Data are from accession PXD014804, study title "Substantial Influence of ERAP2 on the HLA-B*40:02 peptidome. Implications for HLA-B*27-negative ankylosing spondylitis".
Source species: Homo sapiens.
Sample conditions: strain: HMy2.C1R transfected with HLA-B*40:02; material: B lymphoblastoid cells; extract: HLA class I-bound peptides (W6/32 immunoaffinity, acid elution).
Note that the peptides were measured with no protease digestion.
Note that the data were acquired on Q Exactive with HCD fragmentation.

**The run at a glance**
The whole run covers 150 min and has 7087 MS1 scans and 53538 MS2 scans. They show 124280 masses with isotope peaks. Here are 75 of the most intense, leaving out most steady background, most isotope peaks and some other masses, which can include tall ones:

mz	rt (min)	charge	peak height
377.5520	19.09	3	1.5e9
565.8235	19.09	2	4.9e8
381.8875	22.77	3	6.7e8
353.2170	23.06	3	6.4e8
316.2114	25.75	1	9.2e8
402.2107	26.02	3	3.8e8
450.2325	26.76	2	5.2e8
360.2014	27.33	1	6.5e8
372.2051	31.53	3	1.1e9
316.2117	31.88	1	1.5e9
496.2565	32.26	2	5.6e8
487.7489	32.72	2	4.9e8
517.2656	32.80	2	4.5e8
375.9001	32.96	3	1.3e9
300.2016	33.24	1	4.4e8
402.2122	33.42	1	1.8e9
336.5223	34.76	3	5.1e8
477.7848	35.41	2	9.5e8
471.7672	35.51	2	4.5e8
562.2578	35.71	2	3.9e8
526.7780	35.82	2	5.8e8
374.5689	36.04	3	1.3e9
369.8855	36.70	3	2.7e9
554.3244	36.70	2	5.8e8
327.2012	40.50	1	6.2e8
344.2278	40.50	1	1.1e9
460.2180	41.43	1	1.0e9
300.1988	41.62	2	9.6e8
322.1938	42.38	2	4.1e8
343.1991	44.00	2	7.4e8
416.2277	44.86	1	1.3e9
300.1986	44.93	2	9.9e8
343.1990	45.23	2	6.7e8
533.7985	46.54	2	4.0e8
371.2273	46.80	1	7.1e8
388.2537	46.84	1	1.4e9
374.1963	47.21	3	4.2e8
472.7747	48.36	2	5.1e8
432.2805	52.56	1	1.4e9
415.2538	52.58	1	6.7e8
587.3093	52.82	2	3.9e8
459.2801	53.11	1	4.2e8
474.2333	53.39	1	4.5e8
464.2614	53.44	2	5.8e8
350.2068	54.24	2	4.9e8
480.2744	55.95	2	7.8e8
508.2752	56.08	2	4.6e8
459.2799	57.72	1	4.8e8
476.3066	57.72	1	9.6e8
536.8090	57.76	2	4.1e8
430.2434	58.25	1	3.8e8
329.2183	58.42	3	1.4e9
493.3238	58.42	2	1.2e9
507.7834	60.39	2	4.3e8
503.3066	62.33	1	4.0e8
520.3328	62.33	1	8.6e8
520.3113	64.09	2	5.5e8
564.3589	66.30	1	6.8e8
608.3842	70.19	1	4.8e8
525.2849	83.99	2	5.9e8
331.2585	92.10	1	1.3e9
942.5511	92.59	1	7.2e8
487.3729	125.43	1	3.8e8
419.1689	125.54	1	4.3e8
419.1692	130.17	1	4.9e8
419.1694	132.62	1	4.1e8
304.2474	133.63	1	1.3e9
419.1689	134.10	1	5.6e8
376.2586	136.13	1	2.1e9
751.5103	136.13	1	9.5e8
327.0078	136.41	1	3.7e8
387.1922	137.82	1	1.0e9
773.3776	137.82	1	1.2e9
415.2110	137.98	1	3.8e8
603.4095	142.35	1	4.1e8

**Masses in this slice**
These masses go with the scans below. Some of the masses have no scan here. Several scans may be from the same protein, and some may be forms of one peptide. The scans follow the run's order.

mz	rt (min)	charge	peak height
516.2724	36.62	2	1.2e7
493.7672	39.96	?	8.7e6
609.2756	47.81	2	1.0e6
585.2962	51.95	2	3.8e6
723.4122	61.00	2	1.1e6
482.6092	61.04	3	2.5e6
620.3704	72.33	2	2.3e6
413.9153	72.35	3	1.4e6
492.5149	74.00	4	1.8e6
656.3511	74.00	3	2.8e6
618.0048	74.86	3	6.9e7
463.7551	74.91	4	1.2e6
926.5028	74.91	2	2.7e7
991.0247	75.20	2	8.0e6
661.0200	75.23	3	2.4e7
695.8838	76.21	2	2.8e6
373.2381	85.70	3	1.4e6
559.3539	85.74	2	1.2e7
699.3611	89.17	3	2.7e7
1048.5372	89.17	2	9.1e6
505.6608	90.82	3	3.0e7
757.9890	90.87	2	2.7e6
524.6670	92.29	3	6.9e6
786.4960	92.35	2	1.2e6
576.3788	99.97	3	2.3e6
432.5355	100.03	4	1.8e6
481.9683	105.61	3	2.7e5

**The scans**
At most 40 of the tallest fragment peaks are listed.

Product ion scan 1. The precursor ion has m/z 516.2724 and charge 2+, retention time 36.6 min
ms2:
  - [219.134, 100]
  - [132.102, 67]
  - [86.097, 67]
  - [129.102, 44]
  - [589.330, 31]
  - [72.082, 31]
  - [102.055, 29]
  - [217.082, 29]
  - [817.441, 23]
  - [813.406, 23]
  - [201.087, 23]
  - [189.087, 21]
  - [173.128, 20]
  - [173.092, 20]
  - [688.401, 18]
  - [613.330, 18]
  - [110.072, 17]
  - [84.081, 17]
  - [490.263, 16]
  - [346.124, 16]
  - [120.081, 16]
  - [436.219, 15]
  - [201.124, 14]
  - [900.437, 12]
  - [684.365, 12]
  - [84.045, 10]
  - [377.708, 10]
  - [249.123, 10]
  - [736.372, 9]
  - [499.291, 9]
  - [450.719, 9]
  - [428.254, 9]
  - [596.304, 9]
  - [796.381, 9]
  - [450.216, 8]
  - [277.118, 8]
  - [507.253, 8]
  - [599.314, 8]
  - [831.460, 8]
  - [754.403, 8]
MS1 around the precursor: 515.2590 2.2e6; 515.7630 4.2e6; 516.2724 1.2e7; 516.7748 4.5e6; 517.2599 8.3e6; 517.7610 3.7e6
Sequence: AEKVANAESL
ID confidence: very strong
From: Transferrin receptor protein 1 (TFRC, P02786)
Ion assignments:
72.082	immonium V
84.045	immonium E-H2O
84.081	immonium K-NH3
86.097	immonium L/I
102.055	immonium E
132.102	y1
173.092	a2
201.087	b2
201.124	y2-H2O
219.134	y2
428.254	b4
450.719	b9(2+)
499.291	b5
596.304	b6-NH3
613.330	b6
684.365	b7
796.381	b8-NH3
813.406	b8
831.460	y8
900.437	b9
Looks chimeric with: SEEVVSREV, charge 2, m/z 517.26; its peaks: b2 217.082, b3 346.124, y4 490.263, y5 589.330, y6 688.401, y7 817.441

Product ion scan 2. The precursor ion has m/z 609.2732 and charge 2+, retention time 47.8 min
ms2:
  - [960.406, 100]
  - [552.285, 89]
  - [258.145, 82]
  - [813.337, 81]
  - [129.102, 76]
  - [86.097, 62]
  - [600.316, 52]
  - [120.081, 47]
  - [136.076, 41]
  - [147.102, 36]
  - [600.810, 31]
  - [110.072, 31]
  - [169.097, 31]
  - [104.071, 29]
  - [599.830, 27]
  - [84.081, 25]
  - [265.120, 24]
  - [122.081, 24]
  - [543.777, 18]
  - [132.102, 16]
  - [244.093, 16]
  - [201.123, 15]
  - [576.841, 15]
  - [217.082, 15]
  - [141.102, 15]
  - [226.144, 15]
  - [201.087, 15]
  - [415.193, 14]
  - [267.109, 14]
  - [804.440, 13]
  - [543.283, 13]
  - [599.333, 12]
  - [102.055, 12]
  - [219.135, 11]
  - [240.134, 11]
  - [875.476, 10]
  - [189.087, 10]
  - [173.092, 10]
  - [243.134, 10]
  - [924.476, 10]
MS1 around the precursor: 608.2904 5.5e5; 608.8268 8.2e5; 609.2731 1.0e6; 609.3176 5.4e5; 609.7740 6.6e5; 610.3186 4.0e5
Sequence: REEPGEDFPAA
ID confidence: moderate
From: Transferrin receptor protein 1 (TFRC, P02786), if the peptide is right
Ion assignments:
102.055	immonium E
120.081	immonium F
240.134	y3-H2O
258.145	y3
415.193	b3
813.337	b7
960.406	b8

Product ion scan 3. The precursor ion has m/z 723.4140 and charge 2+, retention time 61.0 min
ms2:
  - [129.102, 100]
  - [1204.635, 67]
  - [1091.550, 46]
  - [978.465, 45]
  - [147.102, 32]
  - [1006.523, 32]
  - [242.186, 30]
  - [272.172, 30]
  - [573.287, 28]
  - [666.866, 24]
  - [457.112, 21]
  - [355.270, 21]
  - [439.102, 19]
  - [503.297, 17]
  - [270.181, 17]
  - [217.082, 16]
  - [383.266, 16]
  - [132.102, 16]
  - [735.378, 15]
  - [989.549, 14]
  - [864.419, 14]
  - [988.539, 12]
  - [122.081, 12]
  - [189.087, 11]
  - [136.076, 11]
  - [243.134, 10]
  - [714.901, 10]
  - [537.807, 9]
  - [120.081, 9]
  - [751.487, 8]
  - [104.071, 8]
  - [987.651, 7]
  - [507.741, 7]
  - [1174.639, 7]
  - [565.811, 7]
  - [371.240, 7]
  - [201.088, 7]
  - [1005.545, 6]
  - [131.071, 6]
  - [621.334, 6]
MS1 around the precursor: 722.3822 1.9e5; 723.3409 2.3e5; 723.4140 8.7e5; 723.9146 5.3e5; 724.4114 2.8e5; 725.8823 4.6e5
Sequence: IKLLNENSYVPR
ID confidence: strong
From: Transferrin receptor protein 1 (TFRC, P02786)
Ion assignments:
136.076	immonium Y
242.186	b2
272.172	y2
355.270	b3
371.240	y3
621.334	y5
666.866	y11(2+)
714.901	precursor-NH3(2+)
735.378	y6
864.419	y7
978.465	y8
1091.550	y9
1174.639	b10
1204.635	y10

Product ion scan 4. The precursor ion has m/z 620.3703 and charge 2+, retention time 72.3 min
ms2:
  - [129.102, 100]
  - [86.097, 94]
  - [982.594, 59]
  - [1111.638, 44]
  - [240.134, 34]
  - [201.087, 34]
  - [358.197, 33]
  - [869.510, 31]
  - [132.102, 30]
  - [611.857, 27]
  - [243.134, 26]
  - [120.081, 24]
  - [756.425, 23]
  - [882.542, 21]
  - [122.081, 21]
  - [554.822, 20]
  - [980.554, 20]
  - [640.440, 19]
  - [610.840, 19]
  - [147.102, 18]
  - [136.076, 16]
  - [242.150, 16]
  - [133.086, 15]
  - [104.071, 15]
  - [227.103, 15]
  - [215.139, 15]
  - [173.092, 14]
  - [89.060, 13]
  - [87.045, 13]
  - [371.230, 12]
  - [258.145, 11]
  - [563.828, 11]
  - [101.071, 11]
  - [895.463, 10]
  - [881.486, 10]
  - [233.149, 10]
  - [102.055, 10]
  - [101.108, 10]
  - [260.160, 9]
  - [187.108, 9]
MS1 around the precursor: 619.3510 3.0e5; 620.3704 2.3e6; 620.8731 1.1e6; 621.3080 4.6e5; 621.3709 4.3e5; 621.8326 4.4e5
Sequence: KELIERIPEL
ID confidence: very strong
From: Transferrin receptor protein 1 (TFRC, P02786)
Ion assignments:
86.097	immonium L/I
101.108	a1
102.055	immonium E
132.102	y1
227.103	internal PE
240.134	b2-H2O
243.134	y2-H2O
258.145	b2
358.197	y3
371.230	b3
554.822	b9(2+)
611.857	precursor-NH3(2+)
756.425	y6
869.510	y7
882.542	b7
982.594	y8
1111.638	y9

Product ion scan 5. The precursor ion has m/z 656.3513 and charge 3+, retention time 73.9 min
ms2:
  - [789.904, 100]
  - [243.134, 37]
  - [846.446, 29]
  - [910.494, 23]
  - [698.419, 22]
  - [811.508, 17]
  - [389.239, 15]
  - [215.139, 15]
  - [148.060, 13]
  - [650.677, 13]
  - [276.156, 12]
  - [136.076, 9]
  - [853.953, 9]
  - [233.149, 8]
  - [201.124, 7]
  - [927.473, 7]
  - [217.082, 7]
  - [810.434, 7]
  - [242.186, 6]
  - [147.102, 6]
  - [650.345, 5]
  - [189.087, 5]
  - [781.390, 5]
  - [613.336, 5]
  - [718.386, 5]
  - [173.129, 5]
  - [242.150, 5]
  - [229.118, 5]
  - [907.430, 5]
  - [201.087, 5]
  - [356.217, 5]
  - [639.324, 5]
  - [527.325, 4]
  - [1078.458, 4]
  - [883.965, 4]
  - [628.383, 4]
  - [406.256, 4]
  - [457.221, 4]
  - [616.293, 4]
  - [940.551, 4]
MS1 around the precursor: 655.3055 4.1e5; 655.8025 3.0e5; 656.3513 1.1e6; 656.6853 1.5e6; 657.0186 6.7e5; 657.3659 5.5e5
Sequence: LSFVRDLNQYRADIKE
ID confidence: strong
From: Transferrin receptor protein 1 (TFRC, P02786)
Ion assignments:
136.076	immonium Y
148.060	y1
173.129	a2
201.124	b2
229.118	internal DL
242.186	internal IK
276.156	y2
389.239	y3
650.345	precursor-H2O(3+)
650.677	precursor-NH3(3+)
718.386	b6
781.390	b13-NH3(2+)
789.904	b13(2+)
810.434	y13(2+)
846.446	b14(2+)
883.965	y14(2+)
910.494	b15(2+)
927.473	y15(2+)

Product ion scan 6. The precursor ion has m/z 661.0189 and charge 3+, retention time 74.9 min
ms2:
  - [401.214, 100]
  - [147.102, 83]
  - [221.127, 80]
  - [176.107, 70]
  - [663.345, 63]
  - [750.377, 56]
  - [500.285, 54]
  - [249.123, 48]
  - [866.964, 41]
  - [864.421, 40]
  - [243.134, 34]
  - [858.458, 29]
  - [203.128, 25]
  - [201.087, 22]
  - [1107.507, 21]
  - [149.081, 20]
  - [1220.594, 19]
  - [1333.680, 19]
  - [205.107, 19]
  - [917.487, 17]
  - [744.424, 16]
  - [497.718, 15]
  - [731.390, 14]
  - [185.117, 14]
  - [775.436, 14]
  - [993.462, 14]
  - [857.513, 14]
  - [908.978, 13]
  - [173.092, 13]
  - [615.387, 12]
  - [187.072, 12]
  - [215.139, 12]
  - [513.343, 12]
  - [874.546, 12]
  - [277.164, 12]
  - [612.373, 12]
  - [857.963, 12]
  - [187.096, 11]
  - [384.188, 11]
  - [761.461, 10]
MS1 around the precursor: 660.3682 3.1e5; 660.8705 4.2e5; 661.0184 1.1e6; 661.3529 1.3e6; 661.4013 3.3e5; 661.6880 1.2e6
Sequence: FTGTIKLLNENSYVPRE
ID confidence: very strong
From: Transferrin receptor protein 1 (TFRC, P02786)
Ion assignments:
215.139	internal TI
221.127	a2
249.123	b2
384.188	y3-NH3
401.214	y3
500.285	y4
663.345	y5
731.390	y12(2+)
744.424	b7-NH3
750.377	y6
761.461	b7
857.513	b8-NH3
857.963	y15-H2O(2+)
858.458	y15-NH3(2+)
864.421	y7
866.964	y15(2+)
874.546	b8
908.978	b16-NH3(2+)
917.487	b16(2+)
993.462	y8
1107.507	y9
1220.594	y10
1333.680	y11

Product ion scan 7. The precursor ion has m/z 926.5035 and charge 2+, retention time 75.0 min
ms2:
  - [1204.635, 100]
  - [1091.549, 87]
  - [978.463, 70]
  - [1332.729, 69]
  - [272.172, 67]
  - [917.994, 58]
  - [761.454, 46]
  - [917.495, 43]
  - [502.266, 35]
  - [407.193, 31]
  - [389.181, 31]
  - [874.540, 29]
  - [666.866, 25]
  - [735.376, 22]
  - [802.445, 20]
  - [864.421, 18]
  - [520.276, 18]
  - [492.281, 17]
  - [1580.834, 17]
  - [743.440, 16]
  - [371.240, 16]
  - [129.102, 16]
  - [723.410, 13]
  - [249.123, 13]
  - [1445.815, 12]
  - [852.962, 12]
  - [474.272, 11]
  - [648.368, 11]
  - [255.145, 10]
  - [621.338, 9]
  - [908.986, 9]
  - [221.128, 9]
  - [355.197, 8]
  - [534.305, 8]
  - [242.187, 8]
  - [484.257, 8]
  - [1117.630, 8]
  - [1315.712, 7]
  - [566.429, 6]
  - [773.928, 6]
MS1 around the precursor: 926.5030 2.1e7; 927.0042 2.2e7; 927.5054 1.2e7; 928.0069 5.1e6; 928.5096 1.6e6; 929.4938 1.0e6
Compared with scan 6, this peptide measures about 129.04 Da lighter. Shared peaks include scan 6's b2, b7 and b8. Shifted by that mass: that scan's y3 to 272.172 (y2 here), y4 to 371.240 (y3 here), y5 to 534.305 (y4 here), y6 to 621.338 (y5 here), y7 to 735.376 (y6 here).
Sequence: FTGTIKLLNENSYVPR
ID confidence: very strong
From: Transferrin receptor protein 1 (TFRC, P02786)
Ion assignments:
221.128	a2
242.187	internal IK
249.123	b2
255.145	y2-NH3
272.172	y2
371.240	y3
389.181	b4-H2O
407.193	b4
492.281	a5
502.266	b5-H2O
520.276	b5
534.305	y4
621.338	y5
648.368	b6
666.866	y11(2+)
723.410	y12(2+)
735.376	y6
743.440	b7-H2O
761.454	b7
773.928	y13(2+)
802.445	y14(2+)
852.962	y15(2+)
864.421	y7
874.540	b8
917.495	precursor-H2O(2+)
917.994	precursor-NH3(2+)
978.463	y8
1091.549	y9
1117.630	b10
1204.635	y10
1315.712	y11-NH3
1332.729	y11
1445.815	y12
1580.834	b14

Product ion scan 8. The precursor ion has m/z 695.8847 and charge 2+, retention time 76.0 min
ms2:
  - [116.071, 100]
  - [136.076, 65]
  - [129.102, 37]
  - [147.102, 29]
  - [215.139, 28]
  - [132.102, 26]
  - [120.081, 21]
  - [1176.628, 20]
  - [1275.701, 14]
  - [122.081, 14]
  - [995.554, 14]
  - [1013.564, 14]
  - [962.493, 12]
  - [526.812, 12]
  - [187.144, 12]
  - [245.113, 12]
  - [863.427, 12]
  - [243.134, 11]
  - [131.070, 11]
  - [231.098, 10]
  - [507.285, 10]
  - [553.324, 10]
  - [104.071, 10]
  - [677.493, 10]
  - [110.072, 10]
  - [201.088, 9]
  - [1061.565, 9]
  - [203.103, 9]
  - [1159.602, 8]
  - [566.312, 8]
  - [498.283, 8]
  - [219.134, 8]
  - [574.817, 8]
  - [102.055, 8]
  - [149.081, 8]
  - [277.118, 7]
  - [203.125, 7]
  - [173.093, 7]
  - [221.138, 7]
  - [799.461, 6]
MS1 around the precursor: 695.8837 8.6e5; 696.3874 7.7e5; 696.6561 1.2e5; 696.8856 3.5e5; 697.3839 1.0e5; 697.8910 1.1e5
Sequence: TIKLLNENSYVP
ID confidence: strong
From: Transferrin receptor protein 1 (TFRC, P02786)
Ion assignments:
102.055	immonium E
116.071	y1
136.076	immonium Y
187.144	a2
215.139	b2
498.283	b9-H2O(2+)
507.285	b9(2+)
995.554	b9-H2O
1013.564	b9
1159.602	b10-NH3
1176.628	b10
1275.701	b11

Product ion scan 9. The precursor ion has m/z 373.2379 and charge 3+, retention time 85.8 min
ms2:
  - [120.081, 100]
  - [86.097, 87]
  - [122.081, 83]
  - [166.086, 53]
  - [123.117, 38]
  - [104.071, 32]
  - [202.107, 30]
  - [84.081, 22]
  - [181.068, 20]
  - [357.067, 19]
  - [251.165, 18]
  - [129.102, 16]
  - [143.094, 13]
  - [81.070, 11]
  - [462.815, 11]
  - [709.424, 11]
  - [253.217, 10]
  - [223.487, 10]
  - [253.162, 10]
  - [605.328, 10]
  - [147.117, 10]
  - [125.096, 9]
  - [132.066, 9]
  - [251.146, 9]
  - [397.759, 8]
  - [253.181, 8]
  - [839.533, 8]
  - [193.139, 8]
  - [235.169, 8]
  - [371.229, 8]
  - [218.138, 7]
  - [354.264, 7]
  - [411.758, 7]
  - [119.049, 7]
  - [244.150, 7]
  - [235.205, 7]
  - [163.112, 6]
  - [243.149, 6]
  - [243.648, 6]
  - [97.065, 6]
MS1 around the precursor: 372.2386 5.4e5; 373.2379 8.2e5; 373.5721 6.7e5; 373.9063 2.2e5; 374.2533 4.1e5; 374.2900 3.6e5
Sequence: KEIKILNIF
ID confidence: strong
From: Transferrin receptor protein 1 (TFRC, P02786)
Ion assignments:
84.081	immonium K-NH3
86.097	immonium L/I
120.081	immonium F
166.086	y1
371.229	b3
411.758	b7-NH3(2+)
839.533	b7

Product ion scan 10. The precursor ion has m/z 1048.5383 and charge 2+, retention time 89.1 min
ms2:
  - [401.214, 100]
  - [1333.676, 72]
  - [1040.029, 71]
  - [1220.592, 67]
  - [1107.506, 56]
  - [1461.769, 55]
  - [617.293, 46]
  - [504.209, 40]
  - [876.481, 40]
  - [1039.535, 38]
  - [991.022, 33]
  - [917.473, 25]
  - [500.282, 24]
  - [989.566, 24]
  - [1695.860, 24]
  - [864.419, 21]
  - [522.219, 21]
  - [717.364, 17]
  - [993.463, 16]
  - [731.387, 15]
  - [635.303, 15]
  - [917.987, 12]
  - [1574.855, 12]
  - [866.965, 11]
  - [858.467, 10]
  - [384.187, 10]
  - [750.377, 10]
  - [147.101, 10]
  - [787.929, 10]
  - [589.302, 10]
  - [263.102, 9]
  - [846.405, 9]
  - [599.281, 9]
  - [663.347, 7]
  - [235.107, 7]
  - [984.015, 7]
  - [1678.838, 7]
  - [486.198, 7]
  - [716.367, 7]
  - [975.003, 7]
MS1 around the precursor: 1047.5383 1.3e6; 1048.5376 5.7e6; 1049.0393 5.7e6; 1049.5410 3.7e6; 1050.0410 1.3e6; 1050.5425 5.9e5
Compared with scan 6, the neutral mass is about 115.03 Da heavier. The peaks in common include that scan's y6, y7, y8, y9, y10, y11, y12(2+) and y15(2+). Shifted by that mass, divided by the ion's charge: that scan's b7 to 876.481 (b8 here), b8 to 989.566 (b9 here), b16(2+) to 975.003 (b17(2+) here).
Sequence: DFTGTIKLLNENSYVPRE
ID confidence: very strong
From: Transferrin receptor protein 1 (TFRC, P02786)
Ion assignments:
235.107	a2
263.102	b2
384.187	y3-NH3
401.214	y3
500.282	y4
504.209	b5-H2O
522.219	b5
617.293	b6-H2O
635.303	b6
663.347	y5
717.364	b13(2+)
731.387	y12(2+)
750.377	y6
787.929	y13(2+)
846.405	y7-H2O
858.467	b8-H2O
864.419	y7
866.965	y15(2+)
876.481	b8
975.003	b17(2+)
989.566	b9
991.022	y17(2+)
993.463	y8
1039.535	precursor-H2O(2+)
1040.029	precursor-NH3(2+)
1107.506	y9
1220.592	y10
1333.676	y11
1461.769	y12
1574.855	y13
1678.838	b15-NH3
1695.860	b15

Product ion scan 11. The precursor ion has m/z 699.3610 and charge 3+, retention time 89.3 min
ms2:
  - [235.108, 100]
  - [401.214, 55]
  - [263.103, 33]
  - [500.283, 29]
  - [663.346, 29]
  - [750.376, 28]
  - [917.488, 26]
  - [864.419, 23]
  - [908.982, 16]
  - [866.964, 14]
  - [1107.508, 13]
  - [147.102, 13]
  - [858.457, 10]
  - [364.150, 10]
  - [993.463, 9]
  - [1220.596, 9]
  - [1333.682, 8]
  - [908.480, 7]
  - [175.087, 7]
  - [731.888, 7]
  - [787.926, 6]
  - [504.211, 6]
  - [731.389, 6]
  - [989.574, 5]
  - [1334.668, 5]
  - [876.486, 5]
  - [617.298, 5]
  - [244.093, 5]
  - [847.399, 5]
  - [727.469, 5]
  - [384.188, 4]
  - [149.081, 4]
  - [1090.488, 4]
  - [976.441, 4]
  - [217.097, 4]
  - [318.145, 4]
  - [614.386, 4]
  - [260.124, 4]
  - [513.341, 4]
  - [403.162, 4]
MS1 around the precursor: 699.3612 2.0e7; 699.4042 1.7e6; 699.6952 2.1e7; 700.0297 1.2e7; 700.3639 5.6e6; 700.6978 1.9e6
Same neutral mass as scan 10, at another charge and at about the same time. Recurring here: that scan's y7, y8, y9, y10, y11, y12(2+), y13(2+) and y15(2+).
Sequence: DFTGTIKLLNENSYVPRE
ID confidence: very strong
From: Transferrin receptor protein 1 (TFRC, P02786)
Ion assignments:
235.108	a2
244.093	internal NE
260.124	internal TGT
263.103	b2
364.150	b3
384.188	y3-NH3
401.214	y3
403.162	b4-H2O
500.283	y4
504.211	b5-H2O
617.298	b6-H2O
663.346	y5
731.389	y12(2+)
731.888	y12(2+) iso1
750.376	y6
787.926	y13(2+)
847.399	y7-NH3
864.419	y7
866.964	y15(2+)
876.486	b8
908.480	y16-H2O(2+)
908.982	y16-NH3(2+)
917.488	y16(2+)
976.441	y8-NH3
989.574	b9
993.463	y8
1090.488	y9-NH3
1107.508	y9
1220.596	y10
1333.682	y11

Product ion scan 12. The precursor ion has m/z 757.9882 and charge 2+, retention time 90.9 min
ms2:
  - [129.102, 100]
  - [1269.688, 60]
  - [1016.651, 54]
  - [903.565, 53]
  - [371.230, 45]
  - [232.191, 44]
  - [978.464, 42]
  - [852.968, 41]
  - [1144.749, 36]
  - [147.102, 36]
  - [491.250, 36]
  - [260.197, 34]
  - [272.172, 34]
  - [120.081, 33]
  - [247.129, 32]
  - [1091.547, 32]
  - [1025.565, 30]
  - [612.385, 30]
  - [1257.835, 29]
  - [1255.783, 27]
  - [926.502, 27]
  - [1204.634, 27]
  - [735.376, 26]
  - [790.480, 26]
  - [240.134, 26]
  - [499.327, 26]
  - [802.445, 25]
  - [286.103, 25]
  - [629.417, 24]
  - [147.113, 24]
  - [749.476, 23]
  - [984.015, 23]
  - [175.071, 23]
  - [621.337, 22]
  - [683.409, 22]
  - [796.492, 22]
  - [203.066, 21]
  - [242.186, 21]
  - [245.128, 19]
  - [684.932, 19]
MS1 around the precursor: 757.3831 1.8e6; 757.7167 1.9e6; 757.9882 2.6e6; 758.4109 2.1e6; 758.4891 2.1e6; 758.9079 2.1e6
Sequence: KEIKILNIFGVIK
ID confidence: very strong
From: Transferrin receptor protein 1 (TFRC, P02786)
Ion assignments:
120.081	immonium F
129.102	y1-H2O
147.113	y1
240.134	b2-H2O
242.186	y2-H2O
260.197	y2
371.230	b3
499.327	b4
629.417	y11(2+)
684.932	b12(2+)
749.476	precursor-NH3(2+)
790.480	y7
903.565	y8
1016.651	y9
1144.749	y10
1255.783	b11
1257.835	y11

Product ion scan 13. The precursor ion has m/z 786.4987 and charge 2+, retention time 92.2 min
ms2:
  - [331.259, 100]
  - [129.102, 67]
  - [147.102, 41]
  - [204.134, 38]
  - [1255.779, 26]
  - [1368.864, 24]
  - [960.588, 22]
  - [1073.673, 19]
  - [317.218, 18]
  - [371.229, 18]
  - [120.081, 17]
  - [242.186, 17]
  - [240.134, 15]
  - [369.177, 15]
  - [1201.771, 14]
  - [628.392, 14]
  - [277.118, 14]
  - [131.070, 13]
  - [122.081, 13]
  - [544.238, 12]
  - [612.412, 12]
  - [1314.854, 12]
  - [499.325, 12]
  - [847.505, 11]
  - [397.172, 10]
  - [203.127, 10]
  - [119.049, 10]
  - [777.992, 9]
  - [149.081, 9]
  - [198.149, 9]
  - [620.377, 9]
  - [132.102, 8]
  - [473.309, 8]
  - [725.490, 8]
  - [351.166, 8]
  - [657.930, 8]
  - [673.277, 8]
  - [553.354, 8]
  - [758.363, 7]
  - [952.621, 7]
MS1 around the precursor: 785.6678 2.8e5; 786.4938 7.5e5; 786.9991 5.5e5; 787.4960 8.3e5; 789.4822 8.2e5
Against scan 12, the neutral mass is about 57.02 Da heavier. The peaks in common include scan 12's b3, b4 and b11. Moved by the same mass: that scan's y1 to 204.134 (y2 here), y2 to 317.218 (y3 here), y7 to 847.505 (y8 here), y8 to 960.588 (y9 here), y9 to 1073.673 (y10 here).
Sequence: KEIKILNIFGVIKG
ID confidence: very strong
From: Transferrin receptor protein 1 (TFRC, P02786)
Ion assignments:
120.081	immonium F
204.134	y2
240.134	b2-H2O
242.186	internal IK
317.218	y3
371.229	b3
473.309	y5
499.325	b4
612.412	b5
620.377	y6
628.392	b11(2+)
657.930	y12(2+)
725.490	b6
777.992	precursor-NH3(2+)
847.505	y8
952.621	b8
960.588	y9
1073.673	y10
1201.771	y11
1255.779	b11
1314.854	y12
1368.864	b12

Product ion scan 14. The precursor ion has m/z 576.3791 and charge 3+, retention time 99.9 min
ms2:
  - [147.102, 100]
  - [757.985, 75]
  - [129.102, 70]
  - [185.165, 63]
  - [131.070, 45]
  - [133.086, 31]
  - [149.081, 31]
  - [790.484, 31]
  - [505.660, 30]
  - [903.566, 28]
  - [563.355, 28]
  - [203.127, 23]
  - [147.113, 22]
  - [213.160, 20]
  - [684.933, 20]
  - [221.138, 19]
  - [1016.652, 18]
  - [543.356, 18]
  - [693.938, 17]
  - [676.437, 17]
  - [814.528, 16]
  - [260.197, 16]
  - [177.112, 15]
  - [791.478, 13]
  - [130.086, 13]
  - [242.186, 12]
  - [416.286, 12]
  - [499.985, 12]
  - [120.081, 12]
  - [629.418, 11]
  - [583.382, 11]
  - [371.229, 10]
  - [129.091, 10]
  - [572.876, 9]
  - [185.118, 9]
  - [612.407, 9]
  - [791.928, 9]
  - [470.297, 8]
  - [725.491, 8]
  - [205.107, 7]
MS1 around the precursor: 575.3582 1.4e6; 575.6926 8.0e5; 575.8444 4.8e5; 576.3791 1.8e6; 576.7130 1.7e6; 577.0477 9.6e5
Against scan 12, the neutral mass is about 212.15 Da heavier. Recurring here: that scan's y1, y2, y7, y8, y9 and y11(2+). Moved by the same mass: that scan's b3 to 583.382 (b5 here).
Sequence: VLKEIKILNIFGVIK
ID confidence: very strong
From: Transferrin receptor protein 1 (TFRC, P02786)
Ion assignments:
120.081	immonium F
129.102	y1-H2O
130.086	y1-NH3
147.113	y1
185.165	a2
213.160	b2
242.186	y2-H2O
260.197	y2
371.229	internal LKE
416.286	y4
470.297	b4
505.660	y13(3+)
543.356	y14(3+)
563.355	y5
572.876	y10(2+)
583.382	b5
629.418	y11(2+)
676.437	y6
684.933	b12(2+)
693.938	y12(2+)
757.985	y13(2+)
790.484	y7
814.528	y14(2+)
903.566	y8
1016.652	y9

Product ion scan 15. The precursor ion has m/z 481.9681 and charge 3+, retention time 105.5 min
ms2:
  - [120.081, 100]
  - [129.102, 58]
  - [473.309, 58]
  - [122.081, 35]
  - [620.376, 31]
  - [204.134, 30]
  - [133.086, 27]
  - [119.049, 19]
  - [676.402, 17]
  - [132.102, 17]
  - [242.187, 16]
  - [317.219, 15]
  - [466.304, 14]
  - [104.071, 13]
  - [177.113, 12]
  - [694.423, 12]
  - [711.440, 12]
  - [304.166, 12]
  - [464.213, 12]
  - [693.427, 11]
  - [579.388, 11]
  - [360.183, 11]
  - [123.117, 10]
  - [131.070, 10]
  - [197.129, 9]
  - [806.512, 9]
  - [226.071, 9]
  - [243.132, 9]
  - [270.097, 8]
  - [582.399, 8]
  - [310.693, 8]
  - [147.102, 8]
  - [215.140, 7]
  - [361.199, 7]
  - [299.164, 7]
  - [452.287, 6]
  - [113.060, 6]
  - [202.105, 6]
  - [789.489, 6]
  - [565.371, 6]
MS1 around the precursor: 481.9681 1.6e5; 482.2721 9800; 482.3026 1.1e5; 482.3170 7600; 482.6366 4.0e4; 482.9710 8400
Against scan 13, the neutral mass is about 128.10 Da lighter. The peaks in common include that scan's y2, y3, y5 and y6. Shifted by that mass: scan 13's b3 to 243.132 (b2 here).
Sequence: EIKILNIFGVIKG
ID confidence: very strong
From: Transferrin receptor protein 1 (TFRC, P02786)
Ion assignments:
120.081	immonium F
177.113	b3-H2O(2+)
204.134	y2
215.140	a2
242.187	internal IK
243.132	b2
304.166	internal FGV
310.693	y6(2+)
317.219	y3
466.304	b4-H2O
473.309	y5
579.388	b5-H2O
620.376	y6
693.427	b6-H2O
711.440	b6
806.512	b7-H2O

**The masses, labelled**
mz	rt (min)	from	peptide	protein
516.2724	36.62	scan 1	AEKVANAESL	TFRC
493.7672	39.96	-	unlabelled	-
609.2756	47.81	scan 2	REEPGEDFPAA (uncertain)	TFRC, if the peptide is right
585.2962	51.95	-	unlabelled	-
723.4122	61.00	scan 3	IKLLNENSYVPR	TFRC
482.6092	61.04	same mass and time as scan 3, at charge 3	IKLLNENSYVPR	TFRC
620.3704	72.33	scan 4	KELIERIPEL	TFRC
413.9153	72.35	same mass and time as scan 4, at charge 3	KELIERIPEL	TFRC
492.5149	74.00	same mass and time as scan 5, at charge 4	LSFVRDLNQYRADIKE	TFRC
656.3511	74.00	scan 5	LSFVRDLNQYRADIKE	TFRC
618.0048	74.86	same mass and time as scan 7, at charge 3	FTGTIKLLNENSYVPR	TFRC
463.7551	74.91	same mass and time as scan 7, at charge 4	FTGTIKLLNENSYVPR	TFRC
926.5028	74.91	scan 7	FTGTIKLLNENSYVPR	TFRC
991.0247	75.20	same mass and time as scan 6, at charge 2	FTGTIKLLNENSYVPRE	TFRC
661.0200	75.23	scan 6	FTGTIKLLNENSYVPRE	TFRC
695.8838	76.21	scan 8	TIKLLNENSYVP	TFRC
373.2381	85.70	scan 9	KEIKILNIF	TFRC
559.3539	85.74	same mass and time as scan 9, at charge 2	KEIKILNIF	TFRC
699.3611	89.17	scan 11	DFTGTIKLLNENSYVPRE	TFRC
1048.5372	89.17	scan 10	DFTGTIKLLNENSYVPRE	TFRC
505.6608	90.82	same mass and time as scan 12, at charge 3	KEIKILNIFGVIK	TFRC
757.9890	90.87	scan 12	KEIKILNIFGVIK	TFRC
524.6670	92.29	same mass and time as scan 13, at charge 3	KEIKILNIFGVIKG	TFRC
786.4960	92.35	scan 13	KEIKILNIFGVIKG	TFRC
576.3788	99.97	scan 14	VLKEIKILNIFGVIK	TFRC
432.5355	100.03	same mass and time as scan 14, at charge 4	VLKEIKILNIFGVIK	TFRC
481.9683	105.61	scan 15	EIKILNIFGVIKG	TFRC

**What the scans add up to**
- Scans 1, 3, 4, 5, 6, 7, 8, 9, 10, 11, 12, 13, 14 and 15: 13 peptides of Transferrin receptor protein 1 (TFRC, P02786). These scans cover residues 139-156, 265-274, 380-395, 574-583 and 619-634 of its 760 residues. Scan 2 may belong here too.